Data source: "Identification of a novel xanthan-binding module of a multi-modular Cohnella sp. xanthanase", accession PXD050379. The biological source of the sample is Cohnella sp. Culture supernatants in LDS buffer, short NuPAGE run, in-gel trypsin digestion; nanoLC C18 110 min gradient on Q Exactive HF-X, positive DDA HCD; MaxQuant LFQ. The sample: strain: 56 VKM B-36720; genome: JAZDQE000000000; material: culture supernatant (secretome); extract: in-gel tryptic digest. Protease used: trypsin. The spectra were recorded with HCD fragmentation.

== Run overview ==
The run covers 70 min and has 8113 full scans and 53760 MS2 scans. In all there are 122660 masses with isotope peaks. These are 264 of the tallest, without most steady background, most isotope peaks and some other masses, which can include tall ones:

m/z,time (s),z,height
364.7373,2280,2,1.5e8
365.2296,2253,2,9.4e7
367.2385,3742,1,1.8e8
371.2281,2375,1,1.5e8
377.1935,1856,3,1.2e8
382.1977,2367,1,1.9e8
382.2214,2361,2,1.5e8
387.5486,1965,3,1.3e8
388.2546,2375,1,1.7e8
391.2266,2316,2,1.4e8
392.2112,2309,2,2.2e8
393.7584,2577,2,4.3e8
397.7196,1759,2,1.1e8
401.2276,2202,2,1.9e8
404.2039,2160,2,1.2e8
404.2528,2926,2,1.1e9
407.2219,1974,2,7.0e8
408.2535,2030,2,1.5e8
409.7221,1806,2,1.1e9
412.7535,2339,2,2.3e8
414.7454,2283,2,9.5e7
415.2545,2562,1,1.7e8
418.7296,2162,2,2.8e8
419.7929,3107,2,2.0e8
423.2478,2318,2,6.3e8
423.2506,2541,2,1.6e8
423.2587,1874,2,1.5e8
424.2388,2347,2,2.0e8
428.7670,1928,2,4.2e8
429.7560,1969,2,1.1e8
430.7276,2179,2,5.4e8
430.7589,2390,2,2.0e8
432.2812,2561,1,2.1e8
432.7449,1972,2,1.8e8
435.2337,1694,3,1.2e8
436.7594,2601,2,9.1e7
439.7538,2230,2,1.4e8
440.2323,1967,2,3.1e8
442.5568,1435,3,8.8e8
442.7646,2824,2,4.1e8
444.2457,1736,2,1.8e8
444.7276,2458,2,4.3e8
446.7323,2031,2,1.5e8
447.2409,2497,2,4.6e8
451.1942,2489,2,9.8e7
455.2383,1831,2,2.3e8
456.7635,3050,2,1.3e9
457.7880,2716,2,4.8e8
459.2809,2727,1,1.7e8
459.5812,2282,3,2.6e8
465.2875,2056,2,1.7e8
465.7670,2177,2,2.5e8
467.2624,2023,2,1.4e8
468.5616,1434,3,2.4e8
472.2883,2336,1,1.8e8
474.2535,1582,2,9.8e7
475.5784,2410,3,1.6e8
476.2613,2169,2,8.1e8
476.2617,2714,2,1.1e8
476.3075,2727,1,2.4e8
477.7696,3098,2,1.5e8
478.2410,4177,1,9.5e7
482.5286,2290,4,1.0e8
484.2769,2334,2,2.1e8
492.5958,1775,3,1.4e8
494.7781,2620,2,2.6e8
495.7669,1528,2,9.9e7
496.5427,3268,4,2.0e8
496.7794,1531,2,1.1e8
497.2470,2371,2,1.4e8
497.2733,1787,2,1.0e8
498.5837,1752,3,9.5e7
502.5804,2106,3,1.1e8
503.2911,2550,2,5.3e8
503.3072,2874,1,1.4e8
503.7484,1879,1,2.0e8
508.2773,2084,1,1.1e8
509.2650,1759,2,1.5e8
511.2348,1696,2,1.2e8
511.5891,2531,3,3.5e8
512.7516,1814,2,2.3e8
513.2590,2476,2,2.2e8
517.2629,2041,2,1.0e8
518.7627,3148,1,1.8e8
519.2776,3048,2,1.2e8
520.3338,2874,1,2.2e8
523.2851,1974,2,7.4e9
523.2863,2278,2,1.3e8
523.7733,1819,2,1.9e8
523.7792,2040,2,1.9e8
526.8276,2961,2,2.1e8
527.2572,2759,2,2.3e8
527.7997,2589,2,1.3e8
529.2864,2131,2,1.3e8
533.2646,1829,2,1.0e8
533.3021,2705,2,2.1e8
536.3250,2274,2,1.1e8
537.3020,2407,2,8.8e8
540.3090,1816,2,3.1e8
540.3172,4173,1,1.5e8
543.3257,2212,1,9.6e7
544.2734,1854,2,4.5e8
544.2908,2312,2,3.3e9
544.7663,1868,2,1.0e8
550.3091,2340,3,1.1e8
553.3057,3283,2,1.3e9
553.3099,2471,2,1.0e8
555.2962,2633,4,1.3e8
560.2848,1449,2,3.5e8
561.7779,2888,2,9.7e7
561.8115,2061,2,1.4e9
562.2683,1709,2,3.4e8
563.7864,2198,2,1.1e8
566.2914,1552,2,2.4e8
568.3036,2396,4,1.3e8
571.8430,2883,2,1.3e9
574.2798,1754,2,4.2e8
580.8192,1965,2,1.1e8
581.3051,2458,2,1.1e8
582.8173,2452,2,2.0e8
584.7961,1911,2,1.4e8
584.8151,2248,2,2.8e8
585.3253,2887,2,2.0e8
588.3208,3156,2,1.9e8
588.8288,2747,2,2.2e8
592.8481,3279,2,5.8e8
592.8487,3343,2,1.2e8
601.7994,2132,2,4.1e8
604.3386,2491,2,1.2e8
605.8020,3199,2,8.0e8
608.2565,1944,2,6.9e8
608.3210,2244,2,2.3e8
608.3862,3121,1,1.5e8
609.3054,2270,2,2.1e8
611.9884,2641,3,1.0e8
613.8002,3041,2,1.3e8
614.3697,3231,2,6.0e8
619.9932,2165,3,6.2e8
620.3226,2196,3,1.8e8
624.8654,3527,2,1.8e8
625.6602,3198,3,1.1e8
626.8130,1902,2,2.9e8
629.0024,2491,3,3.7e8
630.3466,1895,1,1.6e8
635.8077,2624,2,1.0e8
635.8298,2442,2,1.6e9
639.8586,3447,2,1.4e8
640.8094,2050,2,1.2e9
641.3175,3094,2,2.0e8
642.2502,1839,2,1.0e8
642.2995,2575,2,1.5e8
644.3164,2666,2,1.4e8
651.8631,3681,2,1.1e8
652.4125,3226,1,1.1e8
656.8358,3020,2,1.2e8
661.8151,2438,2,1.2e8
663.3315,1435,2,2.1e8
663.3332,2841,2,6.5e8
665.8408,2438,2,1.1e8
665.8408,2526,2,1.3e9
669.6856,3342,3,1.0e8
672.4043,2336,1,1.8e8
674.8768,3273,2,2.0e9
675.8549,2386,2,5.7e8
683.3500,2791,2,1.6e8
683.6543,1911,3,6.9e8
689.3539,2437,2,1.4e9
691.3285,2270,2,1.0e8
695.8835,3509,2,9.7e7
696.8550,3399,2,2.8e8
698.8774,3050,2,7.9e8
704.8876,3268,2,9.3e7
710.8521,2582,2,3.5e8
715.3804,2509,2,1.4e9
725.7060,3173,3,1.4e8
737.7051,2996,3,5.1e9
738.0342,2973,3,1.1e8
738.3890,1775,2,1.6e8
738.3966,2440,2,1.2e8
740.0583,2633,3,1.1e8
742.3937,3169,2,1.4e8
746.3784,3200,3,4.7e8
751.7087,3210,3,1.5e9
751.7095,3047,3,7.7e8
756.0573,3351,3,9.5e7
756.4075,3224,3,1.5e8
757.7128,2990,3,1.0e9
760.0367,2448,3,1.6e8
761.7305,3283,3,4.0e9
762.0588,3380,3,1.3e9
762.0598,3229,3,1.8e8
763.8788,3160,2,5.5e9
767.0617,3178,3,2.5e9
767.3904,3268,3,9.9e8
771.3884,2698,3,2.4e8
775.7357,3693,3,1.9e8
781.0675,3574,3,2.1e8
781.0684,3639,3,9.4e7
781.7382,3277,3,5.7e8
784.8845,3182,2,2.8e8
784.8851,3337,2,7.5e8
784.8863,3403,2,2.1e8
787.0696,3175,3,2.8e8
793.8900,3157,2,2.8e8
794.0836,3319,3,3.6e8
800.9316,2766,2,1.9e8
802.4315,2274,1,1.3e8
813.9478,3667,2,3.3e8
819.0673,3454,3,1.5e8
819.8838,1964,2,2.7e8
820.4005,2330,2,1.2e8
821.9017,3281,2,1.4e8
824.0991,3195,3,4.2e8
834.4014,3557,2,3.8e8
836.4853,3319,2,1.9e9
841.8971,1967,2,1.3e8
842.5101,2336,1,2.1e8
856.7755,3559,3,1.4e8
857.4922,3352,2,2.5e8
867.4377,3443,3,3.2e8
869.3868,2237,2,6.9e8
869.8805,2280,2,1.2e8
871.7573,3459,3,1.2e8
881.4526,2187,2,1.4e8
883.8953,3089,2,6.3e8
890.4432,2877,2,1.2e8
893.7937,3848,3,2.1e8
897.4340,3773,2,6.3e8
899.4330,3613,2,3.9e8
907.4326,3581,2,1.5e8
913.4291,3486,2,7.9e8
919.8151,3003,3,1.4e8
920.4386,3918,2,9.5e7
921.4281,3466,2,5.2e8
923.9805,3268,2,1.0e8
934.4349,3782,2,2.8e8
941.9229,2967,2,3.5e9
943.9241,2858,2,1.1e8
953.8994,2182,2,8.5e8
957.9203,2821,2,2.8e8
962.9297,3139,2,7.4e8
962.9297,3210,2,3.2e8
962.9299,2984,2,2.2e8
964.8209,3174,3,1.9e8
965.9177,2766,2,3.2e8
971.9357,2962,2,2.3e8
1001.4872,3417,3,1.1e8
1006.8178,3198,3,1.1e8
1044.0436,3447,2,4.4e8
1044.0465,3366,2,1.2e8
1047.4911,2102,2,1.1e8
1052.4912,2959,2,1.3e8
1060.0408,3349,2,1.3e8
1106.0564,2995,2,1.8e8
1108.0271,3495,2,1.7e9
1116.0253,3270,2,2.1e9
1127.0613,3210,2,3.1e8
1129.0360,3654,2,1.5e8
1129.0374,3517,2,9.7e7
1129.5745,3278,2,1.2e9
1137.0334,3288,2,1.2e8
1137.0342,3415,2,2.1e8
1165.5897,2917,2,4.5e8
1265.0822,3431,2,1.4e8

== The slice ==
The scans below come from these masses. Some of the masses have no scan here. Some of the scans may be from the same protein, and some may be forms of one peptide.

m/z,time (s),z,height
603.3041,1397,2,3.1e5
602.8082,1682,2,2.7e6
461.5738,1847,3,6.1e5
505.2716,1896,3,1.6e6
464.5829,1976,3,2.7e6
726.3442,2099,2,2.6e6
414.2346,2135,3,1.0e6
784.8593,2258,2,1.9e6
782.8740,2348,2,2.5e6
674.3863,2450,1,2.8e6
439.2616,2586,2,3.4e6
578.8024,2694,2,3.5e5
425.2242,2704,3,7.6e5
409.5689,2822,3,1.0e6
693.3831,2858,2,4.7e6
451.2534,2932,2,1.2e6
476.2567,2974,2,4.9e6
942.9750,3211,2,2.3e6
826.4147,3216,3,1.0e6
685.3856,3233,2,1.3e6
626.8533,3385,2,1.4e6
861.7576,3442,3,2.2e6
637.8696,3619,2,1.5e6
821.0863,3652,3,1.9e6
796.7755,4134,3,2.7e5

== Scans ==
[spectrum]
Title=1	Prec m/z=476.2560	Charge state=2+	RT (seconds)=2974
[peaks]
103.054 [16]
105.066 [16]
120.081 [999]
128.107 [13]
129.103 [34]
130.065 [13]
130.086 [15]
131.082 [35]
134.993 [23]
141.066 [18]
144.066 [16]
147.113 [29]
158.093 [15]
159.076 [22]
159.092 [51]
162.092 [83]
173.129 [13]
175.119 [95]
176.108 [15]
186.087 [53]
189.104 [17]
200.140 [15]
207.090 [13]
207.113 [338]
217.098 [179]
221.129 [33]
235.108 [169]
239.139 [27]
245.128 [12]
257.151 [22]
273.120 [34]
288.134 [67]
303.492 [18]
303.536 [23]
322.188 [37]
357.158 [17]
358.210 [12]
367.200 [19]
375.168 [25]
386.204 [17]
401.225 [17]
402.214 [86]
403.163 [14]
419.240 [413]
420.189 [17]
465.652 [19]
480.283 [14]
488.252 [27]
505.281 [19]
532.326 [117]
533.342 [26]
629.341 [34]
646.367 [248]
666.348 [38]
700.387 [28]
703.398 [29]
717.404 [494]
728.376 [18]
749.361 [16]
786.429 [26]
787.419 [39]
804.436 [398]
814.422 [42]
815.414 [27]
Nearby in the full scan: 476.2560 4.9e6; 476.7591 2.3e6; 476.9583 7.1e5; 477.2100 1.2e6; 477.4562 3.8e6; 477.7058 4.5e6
Peak assignments:
120.081 imm. F
131.082 int. SA-CO
141.066 int. SA-H2O
158.093 y1-NH3
159.076 int. SA
175.119 y1
186.087 int. AN
207.113 a2
217.098 b2-H2O
235.108 b2
245.128 int. PF
273.120 int. SAN
288.134 b3-H2O
322.188 y2
358.210 int. LPF
386.204 int. SANL
402.214 y3-NH3
403.163 b4-NH3
419.240 y3
420.189 b4
532.326 y4
629.341 y5-NH3
646.367 y5
717.404 y6
786.429 y7-H2O
804.436 y7
Possible identities:
  FSANLPFR | 99%

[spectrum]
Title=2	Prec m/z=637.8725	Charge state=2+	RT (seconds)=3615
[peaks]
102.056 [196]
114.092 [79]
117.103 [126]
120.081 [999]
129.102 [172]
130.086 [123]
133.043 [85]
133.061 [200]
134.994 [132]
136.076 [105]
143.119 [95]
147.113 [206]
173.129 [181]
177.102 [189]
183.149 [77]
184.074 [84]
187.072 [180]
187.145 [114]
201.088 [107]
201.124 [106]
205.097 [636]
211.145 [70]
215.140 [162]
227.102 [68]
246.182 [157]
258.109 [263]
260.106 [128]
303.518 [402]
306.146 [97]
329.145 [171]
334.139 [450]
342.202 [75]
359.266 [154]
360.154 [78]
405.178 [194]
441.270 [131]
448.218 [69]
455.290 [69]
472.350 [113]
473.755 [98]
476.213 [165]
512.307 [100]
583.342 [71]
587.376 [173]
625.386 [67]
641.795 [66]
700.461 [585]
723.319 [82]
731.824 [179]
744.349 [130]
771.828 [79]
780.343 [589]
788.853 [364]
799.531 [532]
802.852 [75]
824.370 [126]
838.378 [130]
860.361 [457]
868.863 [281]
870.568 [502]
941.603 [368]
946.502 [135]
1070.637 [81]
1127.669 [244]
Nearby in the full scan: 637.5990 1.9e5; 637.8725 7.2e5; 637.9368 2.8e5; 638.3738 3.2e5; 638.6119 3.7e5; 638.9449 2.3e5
Peak assignments:
102.056 imm. E
120.081 imm. F
129.102 y1-H2O
130.086 y1-NH3
147.113 y1
177.102 a2
187.072 int. GE
201.088 int. EA
205.097 b2
246.182 y2
258.109 int. GEA
306.146 a3
329.145 int. GEAA
334.139 b3
342.202 int. LDI
359.266 y3
405.178 b4
441.270 int. VLDI
448.218 a5
455.290 int. LDII
472.350 y4
476.213 b5
587.376 y5
700.461 y6
799.531 y7
870.568 y8
941.603 y9
1070.637 y10
1127.669 y11
Possible identities:
  FGEAAVLDIIVK | 99%

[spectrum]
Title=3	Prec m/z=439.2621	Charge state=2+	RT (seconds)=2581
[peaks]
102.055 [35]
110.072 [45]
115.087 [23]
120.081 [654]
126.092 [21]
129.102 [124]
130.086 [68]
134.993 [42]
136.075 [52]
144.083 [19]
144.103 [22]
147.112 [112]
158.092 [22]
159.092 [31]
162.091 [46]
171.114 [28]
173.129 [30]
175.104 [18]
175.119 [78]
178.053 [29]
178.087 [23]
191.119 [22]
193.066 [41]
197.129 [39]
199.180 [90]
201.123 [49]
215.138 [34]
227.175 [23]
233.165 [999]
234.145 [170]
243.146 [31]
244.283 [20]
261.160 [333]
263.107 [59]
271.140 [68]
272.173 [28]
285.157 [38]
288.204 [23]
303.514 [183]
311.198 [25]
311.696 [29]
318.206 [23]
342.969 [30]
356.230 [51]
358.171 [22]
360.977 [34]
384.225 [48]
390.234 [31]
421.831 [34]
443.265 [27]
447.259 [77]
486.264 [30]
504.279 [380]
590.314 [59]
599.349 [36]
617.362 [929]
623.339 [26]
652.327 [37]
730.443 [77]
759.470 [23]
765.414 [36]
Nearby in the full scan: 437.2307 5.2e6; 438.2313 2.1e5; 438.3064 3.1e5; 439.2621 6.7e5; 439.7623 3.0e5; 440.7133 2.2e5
Peak assignments:
120.081 imm. F
129.102 y1-H2O
130.086 y1-NH3
147.112 y1
171.114 int. IG
199.180 int. II-CO
227.175 int. II
233.165 a2
234.145 y2
243.146 b2-H2O
261.160 b2
271.140 int. GGGV
285.157 int. IGGG
356.230 b3-H2O
390.234 y4
447.259 y5
486.264 y6-H2O
504.279 y6
599.349 y7-H2O
617.362 y7
730.443 y8
Possible identities:
  FIIGGGVSK | 98%

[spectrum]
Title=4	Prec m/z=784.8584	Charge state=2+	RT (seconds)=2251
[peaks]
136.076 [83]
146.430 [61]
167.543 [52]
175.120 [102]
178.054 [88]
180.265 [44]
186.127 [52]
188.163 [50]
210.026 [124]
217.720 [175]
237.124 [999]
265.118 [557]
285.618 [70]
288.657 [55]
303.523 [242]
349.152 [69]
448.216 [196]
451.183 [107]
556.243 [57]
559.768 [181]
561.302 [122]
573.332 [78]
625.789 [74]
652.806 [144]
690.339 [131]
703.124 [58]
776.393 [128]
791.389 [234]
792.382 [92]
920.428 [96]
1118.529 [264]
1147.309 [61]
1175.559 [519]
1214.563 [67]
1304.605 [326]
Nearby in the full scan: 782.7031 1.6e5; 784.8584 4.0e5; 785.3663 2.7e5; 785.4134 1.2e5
Peak assignments:
136.076 imm. Y
175.120 y1
237.124 a2
265.118 b2
448.216 y4
451.183 b4
559.768 y10++
561.302 y5
652.806 y12++
690.339 y6
791.389 y7
920.428 y8
1118.529 y10
1175.559 y11
1304.605 y12
Possible identities:
  TYEGPTETELGTDR | 99%

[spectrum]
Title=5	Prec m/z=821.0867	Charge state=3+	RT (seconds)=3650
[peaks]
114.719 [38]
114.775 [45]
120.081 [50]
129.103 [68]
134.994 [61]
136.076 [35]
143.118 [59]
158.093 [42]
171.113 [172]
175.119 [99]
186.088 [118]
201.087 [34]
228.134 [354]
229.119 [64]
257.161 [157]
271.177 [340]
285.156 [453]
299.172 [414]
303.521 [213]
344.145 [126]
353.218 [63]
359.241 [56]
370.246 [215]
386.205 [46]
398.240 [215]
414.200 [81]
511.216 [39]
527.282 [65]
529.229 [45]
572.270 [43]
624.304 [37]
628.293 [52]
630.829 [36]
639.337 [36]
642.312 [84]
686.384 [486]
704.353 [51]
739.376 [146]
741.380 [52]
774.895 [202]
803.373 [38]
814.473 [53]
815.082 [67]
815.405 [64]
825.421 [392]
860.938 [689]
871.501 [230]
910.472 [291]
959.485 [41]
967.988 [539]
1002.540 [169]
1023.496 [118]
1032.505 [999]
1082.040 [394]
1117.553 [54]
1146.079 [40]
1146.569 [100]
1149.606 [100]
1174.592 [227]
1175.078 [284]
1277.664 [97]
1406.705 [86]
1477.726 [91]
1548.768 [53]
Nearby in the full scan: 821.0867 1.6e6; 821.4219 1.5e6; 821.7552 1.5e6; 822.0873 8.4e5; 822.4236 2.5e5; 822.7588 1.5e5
Peak assignments:
120.081 imm. F
143.118 a2
158.093 y1-NH3
171.113 b2
175.119 y1
186.088 int. GGA
201.087 int. AE
228.134 b3
229.119 int. VE
271.177 y2-NH3
285.156 int. GGAV
299.172 b4
344.145 int. VED
359.241 y3
370.246 a5
398.240 b5
527.282 b6
624.304 b7-H2O
630.829 y11-NH3++
639.337 y11++
642.312 b7
686.384 y6
739.376 y13++
741.380 b8
774.895 y14++
814.473 y7
815.082 prec-H2O+++
815.405 prec-NH3+++
825.421 y15++
860.938 y16++
871.501 y8
910.472 y17++
967.988 y18++
1002.540 y9
1023.496 y19-H2O++
1032.505 y19++
1082.040 y20++
1117.553 y21++
1146.079 y22++
1149.606 y10
1174.592 y23++
1277.664 y11
1406.705 y12
1548.768 y14
Possible identities:
  IGGAVEDVATAAEQFMGKPTEALR | 99%

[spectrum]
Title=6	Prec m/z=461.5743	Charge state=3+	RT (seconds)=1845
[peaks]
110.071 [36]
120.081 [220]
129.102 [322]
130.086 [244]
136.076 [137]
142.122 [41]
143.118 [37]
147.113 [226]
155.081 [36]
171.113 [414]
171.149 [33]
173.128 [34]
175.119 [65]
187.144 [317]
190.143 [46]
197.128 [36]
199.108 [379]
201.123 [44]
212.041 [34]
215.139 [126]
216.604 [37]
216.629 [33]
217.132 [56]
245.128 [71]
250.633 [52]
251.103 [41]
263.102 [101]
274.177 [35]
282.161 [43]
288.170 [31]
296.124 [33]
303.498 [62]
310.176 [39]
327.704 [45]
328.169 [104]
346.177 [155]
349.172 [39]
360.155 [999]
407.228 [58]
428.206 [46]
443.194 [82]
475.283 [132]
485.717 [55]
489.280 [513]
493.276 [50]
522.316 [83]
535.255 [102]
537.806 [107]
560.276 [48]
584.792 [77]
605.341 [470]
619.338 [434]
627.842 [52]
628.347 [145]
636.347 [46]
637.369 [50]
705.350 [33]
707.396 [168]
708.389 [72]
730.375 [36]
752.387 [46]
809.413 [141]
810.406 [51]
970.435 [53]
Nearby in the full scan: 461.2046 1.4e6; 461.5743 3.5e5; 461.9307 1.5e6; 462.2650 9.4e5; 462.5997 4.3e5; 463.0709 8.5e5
Peak assignments:
110.071 imm. H
175.119 y1
187.144 a2
197.128 b2-H2O
215.139 b2
349.172 y7++
428.206 y9++
485.717 y10++
535.255 y11++
560.276 y6
584.792 y12++
970.435 y10
Possible identities:
  LTVVDTGHGEGAAR | 90%

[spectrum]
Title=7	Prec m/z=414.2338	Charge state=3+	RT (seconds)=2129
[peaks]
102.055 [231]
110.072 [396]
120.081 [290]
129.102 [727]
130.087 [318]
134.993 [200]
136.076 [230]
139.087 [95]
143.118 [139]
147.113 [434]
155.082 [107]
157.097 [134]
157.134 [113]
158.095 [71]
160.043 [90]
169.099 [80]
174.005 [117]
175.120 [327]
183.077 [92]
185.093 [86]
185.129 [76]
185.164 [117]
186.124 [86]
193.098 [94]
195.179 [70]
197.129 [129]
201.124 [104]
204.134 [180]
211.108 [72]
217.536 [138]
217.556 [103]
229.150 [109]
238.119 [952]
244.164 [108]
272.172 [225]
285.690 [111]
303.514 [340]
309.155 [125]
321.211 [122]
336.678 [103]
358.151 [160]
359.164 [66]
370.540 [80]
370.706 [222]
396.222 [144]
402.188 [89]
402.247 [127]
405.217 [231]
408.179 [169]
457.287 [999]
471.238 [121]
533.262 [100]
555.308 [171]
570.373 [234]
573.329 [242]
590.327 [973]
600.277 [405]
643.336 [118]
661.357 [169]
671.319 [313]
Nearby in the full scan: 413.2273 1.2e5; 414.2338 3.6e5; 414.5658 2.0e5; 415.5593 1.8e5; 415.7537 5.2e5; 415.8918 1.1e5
Peak assignments:
102.055 imm. E
110.072 imm. H
136.076 imm. Y
158.095 y1-NH3
175.120 y1
229.150 y4++
272.172 y2
285.690 y5++
321.211 y6++
358.151 b3
457.287 y4
471.238 b4
570.373 y5
600.277 b5
671.319 b6
Possible identities:
  HGYLEALGKPR | 99%

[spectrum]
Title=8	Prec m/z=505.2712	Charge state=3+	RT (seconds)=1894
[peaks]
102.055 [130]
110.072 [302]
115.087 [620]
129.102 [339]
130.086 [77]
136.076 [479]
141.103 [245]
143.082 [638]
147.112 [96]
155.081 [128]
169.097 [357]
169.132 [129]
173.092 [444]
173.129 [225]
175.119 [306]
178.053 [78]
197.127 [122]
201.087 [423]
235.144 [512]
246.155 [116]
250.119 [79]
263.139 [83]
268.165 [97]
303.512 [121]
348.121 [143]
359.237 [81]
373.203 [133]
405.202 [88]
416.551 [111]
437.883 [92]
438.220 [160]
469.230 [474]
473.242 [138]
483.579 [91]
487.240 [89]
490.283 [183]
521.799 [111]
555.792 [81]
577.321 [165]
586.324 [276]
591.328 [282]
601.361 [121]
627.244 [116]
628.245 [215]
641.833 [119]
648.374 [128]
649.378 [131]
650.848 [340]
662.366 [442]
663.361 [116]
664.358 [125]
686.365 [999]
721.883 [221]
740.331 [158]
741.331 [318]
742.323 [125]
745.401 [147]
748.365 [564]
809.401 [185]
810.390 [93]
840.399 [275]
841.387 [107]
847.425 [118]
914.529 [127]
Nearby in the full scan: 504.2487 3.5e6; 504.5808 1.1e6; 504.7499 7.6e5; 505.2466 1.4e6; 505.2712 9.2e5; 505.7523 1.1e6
Peak assignments:
102.055 imm. E
115.087 a2
143.082 b2
175.119 y1
521.799 y9++
577.321 y10-H2O++
586.324 y10++
601.361 y5
641.833 y11-H2O++
650.848 y11++
686.365 y12++
721.883 y13++
914.529 y8
Possible identities:
  AAAEEQGQKAELLR | 99%

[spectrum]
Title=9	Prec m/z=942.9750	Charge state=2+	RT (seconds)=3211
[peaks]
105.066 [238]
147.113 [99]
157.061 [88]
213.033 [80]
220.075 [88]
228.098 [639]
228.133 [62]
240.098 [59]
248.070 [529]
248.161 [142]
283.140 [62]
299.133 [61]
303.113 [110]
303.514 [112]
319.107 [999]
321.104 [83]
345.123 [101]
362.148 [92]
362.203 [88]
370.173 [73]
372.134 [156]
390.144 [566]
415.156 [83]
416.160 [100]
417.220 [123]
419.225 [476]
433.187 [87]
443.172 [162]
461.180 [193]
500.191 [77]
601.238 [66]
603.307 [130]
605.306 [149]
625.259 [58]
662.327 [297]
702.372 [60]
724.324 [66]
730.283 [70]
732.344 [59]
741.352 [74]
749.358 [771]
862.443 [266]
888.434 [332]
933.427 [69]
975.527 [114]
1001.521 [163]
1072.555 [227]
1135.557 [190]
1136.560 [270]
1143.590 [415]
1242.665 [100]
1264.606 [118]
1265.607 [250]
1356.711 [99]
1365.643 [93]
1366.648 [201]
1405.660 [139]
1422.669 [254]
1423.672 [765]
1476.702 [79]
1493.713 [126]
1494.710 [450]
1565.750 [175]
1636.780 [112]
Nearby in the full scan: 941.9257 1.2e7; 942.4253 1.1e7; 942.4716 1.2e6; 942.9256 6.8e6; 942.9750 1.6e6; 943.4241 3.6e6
Peak assignments:
228.133 b2
417.220 y5
603.307 y6
625.259 b6-NH3
702.372 y7
724.324 b7-NH3
741.352 b7
888.434 y9
1001.521 y10
1072.555 y11
1143.590 y12
1242.665 y13
1264.606 b13-NH3
1265.607 b13-NH3 isotope
1356.711 y14
Possible identities:
  INNDANVAALGEVWGGAGR as its M+1 isotope | 99%

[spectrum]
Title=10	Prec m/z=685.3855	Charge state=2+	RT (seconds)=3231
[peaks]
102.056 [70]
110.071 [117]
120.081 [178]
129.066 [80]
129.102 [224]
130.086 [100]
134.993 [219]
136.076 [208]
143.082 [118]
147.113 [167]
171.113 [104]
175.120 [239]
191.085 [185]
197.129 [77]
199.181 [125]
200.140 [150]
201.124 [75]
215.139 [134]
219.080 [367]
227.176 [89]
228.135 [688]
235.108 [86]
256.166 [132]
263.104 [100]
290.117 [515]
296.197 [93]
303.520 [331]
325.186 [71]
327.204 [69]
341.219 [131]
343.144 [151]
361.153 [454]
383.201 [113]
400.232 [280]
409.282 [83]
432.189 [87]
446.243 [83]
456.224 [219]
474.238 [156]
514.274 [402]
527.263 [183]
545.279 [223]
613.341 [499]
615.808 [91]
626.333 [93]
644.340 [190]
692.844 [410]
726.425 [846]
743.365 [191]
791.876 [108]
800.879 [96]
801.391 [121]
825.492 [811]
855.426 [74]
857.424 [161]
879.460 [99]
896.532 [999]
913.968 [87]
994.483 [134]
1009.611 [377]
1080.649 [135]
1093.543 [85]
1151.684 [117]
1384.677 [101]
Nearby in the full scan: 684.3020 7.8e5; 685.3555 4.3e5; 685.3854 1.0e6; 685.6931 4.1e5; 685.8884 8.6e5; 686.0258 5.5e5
Peak assignments:
143.082 int. AA
171.113 int. AV
175.120 y1
191.085 a2
219.080 b2
256.166 int. AAL
290.117 b3
327.204 int. IVN
343.144 b4-H2O
361.153 b4
383.201 y3-NH3
400.232 y3
446.243 a5
456.224 b5-H2O
474.238 b5
514.274 y4
527.263 b6-H2O
545.279 b6
613.341 y5
626.333 b7-H2O
644.340 b7
726.425 y6
825.492 y7
896.532 y8
1009.611 y9
1080.649 y10
1151.684 y11
Possible identities:
  SMAALAVIVNPQR | 99%
Likely interfering peptide: INIIDTPGHVDFTVEVER [z=3] - b2 228.135, b3 341.219, y7 879.460, y8 994.483, y12 1384.677

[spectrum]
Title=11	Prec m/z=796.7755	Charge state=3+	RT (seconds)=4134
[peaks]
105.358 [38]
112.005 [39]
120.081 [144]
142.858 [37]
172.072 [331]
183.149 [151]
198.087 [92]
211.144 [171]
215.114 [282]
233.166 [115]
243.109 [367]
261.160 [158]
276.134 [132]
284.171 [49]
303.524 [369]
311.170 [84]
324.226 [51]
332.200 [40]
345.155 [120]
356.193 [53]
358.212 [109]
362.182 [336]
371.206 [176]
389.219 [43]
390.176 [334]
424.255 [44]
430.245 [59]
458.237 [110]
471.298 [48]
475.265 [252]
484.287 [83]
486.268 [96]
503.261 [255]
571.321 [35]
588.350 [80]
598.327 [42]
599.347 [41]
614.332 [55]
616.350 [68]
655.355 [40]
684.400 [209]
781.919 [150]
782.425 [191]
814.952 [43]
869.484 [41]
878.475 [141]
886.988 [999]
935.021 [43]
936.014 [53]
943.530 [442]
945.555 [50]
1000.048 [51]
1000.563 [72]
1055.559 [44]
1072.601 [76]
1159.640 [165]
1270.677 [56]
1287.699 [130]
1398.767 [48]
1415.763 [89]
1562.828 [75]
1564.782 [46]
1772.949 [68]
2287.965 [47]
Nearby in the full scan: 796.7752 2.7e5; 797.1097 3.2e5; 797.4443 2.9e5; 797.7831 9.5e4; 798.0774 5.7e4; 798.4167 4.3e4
Peak assignments: none
Possible identities: unassigned

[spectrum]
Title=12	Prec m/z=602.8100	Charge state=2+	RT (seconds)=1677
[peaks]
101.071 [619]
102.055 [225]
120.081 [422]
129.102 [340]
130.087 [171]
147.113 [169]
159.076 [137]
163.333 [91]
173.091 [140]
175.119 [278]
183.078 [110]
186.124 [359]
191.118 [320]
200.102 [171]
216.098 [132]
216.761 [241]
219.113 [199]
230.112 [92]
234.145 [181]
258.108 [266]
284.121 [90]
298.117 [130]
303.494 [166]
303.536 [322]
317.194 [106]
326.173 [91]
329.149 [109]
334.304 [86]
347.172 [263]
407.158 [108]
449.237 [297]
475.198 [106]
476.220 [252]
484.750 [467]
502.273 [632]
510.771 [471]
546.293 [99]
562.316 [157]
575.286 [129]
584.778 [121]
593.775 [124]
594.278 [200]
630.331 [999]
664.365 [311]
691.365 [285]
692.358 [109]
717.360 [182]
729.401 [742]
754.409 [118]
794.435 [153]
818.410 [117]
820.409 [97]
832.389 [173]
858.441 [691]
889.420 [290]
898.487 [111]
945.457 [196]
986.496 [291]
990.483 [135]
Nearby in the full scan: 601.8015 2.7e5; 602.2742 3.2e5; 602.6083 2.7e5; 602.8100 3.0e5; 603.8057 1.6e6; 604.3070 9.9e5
Peak assignments:
101.071 imm. Q
102.055 imm. E
120.081 imm. F
175.119 y1
191.118 a2
200.102 int. AQ
219.113 b2
230.112 int. QE-CO
258.108 int. QE
317.194 y3
347.172 b3
476.220 b4
484.750 y9-H2O++
502.273 y5
575.286 b5
630.331 y6
729.401 y7
858.441 y8
986.496 y9
Possible identities:
  FAQEVQGQAAR | 99%

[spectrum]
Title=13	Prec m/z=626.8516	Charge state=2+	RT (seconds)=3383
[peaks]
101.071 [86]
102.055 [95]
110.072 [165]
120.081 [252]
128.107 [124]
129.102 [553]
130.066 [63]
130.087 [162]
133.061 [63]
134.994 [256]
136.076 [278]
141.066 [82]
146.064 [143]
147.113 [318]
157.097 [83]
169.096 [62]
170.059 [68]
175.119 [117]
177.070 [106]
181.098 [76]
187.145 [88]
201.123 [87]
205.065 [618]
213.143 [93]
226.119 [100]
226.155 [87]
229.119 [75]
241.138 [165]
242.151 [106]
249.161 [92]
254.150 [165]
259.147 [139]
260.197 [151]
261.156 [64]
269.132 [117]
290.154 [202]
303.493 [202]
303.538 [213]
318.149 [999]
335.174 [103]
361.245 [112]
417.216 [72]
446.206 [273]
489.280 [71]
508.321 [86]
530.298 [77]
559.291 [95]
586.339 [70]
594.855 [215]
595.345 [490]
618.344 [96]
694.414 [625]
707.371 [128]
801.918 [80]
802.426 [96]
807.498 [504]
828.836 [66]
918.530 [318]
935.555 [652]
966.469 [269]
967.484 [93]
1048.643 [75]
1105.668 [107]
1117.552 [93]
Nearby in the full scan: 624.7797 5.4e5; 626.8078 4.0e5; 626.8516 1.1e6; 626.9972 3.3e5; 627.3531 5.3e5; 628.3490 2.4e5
Peak assignments:
101.071 imm. Q
120.081 imm. F
129.102 y1-H2O
130.087 y1-NH3
141.066 b2-CH4SO
147.113 y1
177.070 a2
205.065 b2
242.151 int. LQ
254.150 b3-CH4SO
260.197 y2
290.154 a3
318.149 b3
361.245 y3
446.206 b4
559.291 b5
594.855 prec-CH4SO++
595.345 y5
618.344 prec-NH3++
694.414 y6
807.498 y7
918.530 y8-NH3
935.555 y8
1048.643 y9
1105.668 y10
Possible identities:
  M[Oxidation]GLQIVSFTIK | 99%

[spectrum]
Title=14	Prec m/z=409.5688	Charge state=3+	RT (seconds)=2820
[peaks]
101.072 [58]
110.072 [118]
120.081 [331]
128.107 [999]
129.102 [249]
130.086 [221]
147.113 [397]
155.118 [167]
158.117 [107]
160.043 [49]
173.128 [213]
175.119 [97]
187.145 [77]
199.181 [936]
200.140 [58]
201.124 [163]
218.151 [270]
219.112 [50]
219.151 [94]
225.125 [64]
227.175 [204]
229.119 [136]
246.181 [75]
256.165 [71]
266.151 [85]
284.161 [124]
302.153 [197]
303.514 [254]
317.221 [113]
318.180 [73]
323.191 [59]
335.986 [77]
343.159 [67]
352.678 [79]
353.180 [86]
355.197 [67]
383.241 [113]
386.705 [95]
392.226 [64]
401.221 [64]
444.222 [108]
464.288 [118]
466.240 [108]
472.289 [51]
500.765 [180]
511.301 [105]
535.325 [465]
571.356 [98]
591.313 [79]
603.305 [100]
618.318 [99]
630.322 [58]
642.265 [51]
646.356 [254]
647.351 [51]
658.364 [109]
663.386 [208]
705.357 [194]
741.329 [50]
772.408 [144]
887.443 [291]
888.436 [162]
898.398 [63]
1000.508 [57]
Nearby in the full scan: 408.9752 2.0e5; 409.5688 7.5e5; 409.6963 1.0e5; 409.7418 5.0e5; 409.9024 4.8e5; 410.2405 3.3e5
Peak assignments:
101.072 imm. Q
110.072 imm. H
120.081 imm. F
129.102 y1-H2O
130.086 y1-NH3
147.113 y1
199.181 a2
227.175 b2
246.181 y2
343.159 int. LDN
383.241 y3
386.705 y6++
444.222 y7++
500.765 y8++
511.301 y4
658.364 y5
772.408 y6
887.443 y7
1000.508 y8
Possible identities:
  LLLDNFQHVK | 99%

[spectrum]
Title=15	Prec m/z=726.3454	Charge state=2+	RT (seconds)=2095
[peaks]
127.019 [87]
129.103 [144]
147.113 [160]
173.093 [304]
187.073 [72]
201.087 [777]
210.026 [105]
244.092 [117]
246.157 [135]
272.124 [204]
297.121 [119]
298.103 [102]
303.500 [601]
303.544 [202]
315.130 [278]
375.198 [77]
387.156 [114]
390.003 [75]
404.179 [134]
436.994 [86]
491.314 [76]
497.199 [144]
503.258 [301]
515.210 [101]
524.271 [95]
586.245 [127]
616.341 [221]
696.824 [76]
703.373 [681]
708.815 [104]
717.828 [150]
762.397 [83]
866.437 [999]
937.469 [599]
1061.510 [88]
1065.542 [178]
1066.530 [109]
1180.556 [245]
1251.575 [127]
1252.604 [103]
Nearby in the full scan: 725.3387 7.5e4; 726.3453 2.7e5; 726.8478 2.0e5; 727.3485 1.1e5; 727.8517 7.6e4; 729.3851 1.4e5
Peak assignments:
173.093 a2
187.073 int. AD
201.087 b2
244.092 int. DQ
246.157 y2
272.124 b3
315.130 int. ADQ
375.198 y3
387.156 b4
497.199 b5-H2O
503.258 y4
515.210 b5
524.271 y9-H2O++
586.245 b6
616.341 y5
703.373 y6
717.828 prec-NH3++
866.437 y7
937.469 y8
1065.542 y9
1180.556 y10
Possible identities:
  AEADQAYSIQEAR | 99%

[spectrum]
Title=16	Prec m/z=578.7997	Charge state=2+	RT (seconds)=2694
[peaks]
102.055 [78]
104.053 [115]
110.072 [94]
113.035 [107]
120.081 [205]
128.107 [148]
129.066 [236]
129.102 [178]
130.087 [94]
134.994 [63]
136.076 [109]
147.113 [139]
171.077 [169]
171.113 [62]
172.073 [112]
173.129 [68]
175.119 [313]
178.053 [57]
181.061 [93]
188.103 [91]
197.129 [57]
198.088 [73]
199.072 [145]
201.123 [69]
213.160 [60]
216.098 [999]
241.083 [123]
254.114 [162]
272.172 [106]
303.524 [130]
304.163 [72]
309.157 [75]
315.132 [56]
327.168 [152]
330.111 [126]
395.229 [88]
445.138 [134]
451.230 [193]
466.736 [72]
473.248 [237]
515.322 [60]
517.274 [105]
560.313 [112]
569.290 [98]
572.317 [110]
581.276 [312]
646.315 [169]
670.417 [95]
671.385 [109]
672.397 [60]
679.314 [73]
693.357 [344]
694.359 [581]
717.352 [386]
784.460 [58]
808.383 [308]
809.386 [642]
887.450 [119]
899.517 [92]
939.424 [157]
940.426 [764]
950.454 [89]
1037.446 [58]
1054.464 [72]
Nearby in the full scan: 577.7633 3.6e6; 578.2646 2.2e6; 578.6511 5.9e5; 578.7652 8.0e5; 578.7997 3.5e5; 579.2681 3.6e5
Peak assignments:
102.055 imm. E
128.107 a1
175.119 y1
309.157 b3-H2O
327.168 b3
517.274 y5
646.315 y6
693.357 b7-H2O
717.352 y7
887.450 y9
Possible identities:
  [Acetyl]-LNGLAEAEAAR | 90%

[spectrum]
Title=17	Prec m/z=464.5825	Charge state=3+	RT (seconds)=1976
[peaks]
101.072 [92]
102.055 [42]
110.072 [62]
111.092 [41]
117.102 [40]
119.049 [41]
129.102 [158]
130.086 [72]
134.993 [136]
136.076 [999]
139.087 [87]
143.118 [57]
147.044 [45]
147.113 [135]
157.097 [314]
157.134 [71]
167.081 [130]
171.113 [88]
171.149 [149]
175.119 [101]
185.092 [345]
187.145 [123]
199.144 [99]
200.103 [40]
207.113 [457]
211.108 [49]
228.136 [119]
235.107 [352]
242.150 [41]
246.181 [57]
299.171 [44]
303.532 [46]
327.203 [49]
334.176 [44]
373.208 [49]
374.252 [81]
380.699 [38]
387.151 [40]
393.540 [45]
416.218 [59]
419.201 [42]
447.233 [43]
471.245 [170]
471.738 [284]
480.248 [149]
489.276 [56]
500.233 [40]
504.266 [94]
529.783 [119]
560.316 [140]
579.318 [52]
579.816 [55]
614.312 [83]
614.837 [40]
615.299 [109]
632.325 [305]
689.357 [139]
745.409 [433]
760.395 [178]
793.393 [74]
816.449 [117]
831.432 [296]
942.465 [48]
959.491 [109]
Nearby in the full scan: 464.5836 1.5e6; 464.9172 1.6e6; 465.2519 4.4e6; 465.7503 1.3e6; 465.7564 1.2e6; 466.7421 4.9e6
Peak assignments:
101.072 imm. Q
102.055 imm. E
136.076 imm. Y
143.118 int. AV-CO
171.113 int. AV
171.149 int. VV-CO
175.119 y1
199.144 int. VV
200.103 int. QA
207.113 a2
228.136 int. VQ
235.107 b2
299.171 int. VQA
327.203 int. VVQ
334.176 b3
374.252 y3
380.699 y7++
387.151 int. AEAD
416.218 y8++
471.245 y9-H2O++
471.738 y9-NH3++
480.248 y9++
489.276 y4
529.783 y10++
560.316 y5
579.318 y11++
579.816 y11++ isotope
614.837 y12++
689.357 y6
760.395 y7
831.432 y8
942.465 y9-NH3
959.491 y9
Possible identities:
  YAVVQAAEADKAR | 99%

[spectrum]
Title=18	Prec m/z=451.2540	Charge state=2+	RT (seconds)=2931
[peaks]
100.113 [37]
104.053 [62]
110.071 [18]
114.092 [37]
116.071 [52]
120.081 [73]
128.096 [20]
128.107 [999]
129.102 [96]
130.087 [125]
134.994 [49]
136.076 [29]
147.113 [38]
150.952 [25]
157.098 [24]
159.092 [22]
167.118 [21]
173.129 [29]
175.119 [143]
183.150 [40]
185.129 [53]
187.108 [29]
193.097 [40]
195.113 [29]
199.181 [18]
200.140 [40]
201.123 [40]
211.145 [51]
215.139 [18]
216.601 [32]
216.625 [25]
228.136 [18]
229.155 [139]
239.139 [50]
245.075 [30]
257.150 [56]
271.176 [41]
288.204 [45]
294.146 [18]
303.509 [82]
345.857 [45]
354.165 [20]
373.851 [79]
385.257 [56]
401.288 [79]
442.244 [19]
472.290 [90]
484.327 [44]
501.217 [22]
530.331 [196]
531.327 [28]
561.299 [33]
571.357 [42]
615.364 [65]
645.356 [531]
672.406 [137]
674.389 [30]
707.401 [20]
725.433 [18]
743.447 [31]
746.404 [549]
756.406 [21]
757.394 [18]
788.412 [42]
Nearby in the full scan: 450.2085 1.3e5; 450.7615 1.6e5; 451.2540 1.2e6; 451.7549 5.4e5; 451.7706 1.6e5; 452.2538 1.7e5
Peak assignments: none
Possible identities: no reliable match

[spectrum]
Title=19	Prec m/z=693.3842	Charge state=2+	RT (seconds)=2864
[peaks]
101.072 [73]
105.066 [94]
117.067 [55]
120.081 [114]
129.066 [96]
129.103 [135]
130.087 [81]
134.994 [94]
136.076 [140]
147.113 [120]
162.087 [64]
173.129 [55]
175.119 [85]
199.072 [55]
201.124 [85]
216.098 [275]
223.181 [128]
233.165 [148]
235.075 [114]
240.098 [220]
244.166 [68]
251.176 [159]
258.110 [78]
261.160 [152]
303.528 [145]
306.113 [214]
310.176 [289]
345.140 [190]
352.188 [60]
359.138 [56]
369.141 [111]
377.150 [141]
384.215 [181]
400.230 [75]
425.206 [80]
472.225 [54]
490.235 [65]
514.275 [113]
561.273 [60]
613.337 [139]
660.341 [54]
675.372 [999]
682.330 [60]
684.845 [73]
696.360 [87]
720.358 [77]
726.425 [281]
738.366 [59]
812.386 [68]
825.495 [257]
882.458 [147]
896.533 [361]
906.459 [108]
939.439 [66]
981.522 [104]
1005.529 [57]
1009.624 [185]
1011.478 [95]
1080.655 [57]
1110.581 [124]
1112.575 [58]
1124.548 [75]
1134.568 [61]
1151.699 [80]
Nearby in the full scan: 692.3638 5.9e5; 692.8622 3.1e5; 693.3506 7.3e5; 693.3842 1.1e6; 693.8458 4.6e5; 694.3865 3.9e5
Compared with scan 10, this peptide measures about 16.00 Da heavier. The peaks in common include that scan's y4, y5, y6, y7, y8, y9, y10 and y11. Moved by the same mass: scan 10's b2 to 235.075, b3 to 306.113, b4 to 377.150, b5 to 490.235, b6 to 561.273.
Peak assignments:
101.072 imm. Q
175.119 y1
235.075 b2
306.113 b3
359.138 b4-H2O
377.150 b4
400.230 y3
472.225 b5-H2O
490.235 b5
514.275 y4
561.273 b6
613.337 y5
660.341 b7
726.425 y6
825.495 y7
896.533 y8
1009.624 y9
1080.655 y10
1151.699 y11
Possible identities:
  SM[Oxidation]AALAVIVNPQR | 99%

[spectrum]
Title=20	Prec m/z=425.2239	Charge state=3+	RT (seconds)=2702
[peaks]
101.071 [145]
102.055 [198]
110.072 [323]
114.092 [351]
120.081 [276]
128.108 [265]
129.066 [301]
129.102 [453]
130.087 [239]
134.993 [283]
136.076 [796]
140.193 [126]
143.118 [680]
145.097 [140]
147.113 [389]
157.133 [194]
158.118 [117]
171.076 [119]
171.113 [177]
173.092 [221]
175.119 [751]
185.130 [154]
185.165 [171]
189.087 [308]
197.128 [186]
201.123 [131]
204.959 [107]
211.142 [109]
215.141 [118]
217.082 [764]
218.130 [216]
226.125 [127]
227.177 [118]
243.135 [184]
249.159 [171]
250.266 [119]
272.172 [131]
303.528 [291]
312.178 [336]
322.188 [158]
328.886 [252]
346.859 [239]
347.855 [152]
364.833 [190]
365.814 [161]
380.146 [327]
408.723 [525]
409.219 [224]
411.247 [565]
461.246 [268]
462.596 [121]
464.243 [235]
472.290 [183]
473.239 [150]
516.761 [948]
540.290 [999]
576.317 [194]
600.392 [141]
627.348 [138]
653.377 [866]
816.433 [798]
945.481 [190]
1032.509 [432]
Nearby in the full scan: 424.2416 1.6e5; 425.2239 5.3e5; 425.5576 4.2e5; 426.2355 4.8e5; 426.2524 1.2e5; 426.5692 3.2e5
Peak assignments:
101.071 a2
102.055 imm. E
110.072 imm. H
129.066 b2
136.076 imm. Y
143.118 int. GI-CO
171.113 int. GI
175.119 y1
189.087 int. SE-CO
201.123 int. IS
215.141 int. LE-CO
217.082 int. SE
243.135 int. LE
312.178 y2
380.146 int. SEY
408.723 y6++
411.247 y3
464.243 y7-H2O++
473.239 y7++
516.761 y8++
540.290 y4
653.377 y5
816.433 y6
945.481 y7
1032.509 y8
Possible identities:
  AGISEYLEVHR | 99%

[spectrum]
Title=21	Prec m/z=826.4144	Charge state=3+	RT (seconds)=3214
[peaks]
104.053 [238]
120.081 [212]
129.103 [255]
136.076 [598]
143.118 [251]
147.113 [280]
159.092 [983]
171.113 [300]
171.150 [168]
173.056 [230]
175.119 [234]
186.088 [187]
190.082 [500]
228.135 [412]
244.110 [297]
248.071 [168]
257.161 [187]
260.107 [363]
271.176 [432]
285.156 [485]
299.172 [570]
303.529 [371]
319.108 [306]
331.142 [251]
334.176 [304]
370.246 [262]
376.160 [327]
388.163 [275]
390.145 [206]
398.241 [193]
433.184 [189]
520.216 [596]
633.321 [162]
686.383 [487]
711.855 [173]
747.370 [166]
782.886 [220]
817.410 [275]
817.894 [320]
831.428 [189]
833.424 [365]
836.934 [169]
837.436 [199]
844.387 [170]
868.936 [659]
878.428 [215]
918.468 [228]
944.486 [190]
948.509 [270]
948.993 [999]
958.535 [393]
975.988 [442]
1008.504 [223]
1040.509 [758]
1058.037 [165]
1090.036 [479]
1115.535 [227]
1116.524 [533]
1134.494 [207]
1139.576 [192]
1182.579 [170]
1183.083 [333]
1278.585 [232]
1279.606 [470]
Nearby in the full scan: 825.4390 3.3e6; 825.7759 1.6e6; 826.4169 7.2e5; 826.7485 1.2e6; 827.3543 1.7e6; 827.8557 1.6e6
Compared with scan 5, the neutral mass is about 15.98 Da heavier. Shared peaks include scan 5's b2, b3, b4, b5, y1 and y6. Shifted by that mass, divided by the ion's charge: scan 5's y13++ to 747.370, y14++ to 782.886, y15++ to 833.424, y16++ to 868.936, y17++ to 918.468.
Peak assignments:
104.053 imm. M
120.081 imm. F
143.118 a2
171.113 b2
175.119 y1
186.088 int. GGA
228.135 b3
271.176 y2-NH3
285.156 int. GGAV
299.172 b4
370.246 a5
398.241 b5
686.383 y6
711.855 y12++
747.370 y13++
782.886 y14++
833.424 y15++
836.934 y16-CH4SO++
837.436 y16-CH4SO++ isotope
868.936 y16++
918.468 y17++
975.988 y18++
1008.504 y19-CH4SO++
1040.509 y19++
1058.037 y20-CH4SO++
1090.036 y20++
1182.579 y23++
1183.083 y23++ isotope
Possible identities:
  IGGAVEDVATAAEQFM[Oxidation]GKPTEALR | 99%

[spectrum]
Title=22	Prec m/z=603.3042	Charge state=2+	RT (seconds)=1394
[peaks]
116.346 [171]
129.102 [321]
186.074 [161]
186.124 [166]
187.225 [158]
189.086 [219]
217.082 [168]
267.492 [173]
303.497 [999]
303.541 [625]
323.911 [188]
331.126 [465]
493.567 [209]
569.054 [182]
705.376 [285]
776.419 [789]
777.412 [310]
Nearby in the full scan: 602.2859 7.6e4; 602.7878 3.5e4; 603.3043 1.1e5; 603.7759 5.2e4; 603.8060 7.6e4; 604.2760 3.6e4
Peak assignments:
129.102 y1-H2O
189.086 a2
217.082 b2
331.126 b3
705.376 y6
776.419 y7
Possible identities:
  DTNVAEATKEK | 90%

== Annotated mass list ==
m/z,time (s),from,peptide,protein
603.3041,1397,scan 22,DTNVAEATKEK,Flotillin family protein (A0ABT6TI35)
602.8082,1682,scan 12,FAQEVQGQAAR,Flotillin family protein (A0ABT6TI35)
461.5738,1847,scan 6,LTVVDTGHGEGAAR,Flotillin family protein (A0ABT6TI35)
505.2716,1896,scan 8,AAAEEQGQKAELLR,Flotillin family protein (A0ABT6TI35)
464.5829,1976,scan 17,YAVVQAAEADKAR,Flotillin family protein (A0ABT6TI35)
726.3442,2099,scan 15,AEADQAYSIQEAR,Flotillin family protein (A0ABT6TI35)
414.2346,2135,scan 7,HGYLEALGKPR,Flotillin family protein (A0ABT6TI35)
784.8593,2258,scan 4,TYEGPTETELGTDR,Glucokinase (A0ABT6TPN1)
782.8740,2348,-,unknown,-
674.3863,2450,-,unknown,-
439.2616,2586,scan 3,FIIGGGVSK,Glucokinase (A0ABT6TPN1)
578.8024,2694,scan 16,[Acetyl]-LNGLAEAEAAR,Flotillin family protein (A0ABT6TI35)
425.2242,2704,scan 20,AGISEYLEVHR,mqnE
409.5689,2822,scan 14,LLLDNFQHVK,mqnE
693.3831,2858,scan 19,SM[Oxidation]AALAVIVNPQR,Glucokinase (A0ABT6TPN1)
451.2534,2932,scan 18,unknown,-
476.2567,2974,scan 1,FSANLPFR,Glucokinase (A0ABT6TPN1)
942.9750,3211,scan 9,INNDANVAALGEVWGGAGR as its M+1 isotope,Glucokinase (A0ABT6TPN1)
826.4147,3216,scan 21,IGGAVEDVATAAEQFM[Oxidation]GKPTEALR,Flotillin family protein (A0ABT6TI35)
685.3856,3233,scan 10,SMAALAVIVNPQR,Glucokinase (A0ABT6TPN1)
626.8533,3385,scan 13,M[Oxidation]GLQIVSFTIK,Flotillin family protein (A0ABT6TI35)
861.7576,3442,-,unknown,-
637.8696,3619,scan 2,FGEAAVLDIIVK,Flotillin family protein (A0ABT6TI35)
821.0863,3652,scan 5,IGGAVEDVATAAEQFMGKPTEALR,Flotillin family protein (A0ABT6TI35)
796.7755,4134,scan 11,unknown,-

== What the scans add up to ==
- Scans 1, 3, 4, 9, 10 and 19: 5 peptides of Glucokinase (KB449_27960, A0ABT6TPN1, Cohnella hashimotonis). These scans cover residues 30-43, 86-93, 111-129 and 247-268 of its 316 residues.
- Scans 2, 5, 6, 7, 8, 12, 13, 15, 16, 17, 21 and 22: 11 peptides of Flotillin family protein (KB449_15910, A0ABT6TI35, Cohnella hashimotonis). These scans cover residues 111-134, 164-174, 179-189, 195-205, 229-253, 269-281, 329-341, 366-376, 407-418 and 437-450 of its 514 residues.
- Scans 14 and 20: 2 peptides of Aminodeoxyfutalosine synthase (mqnE, A0ABT6TD64, Cohnella hashimotonis). These scans cover residues 199-209 and 285-294 of its 367 residues.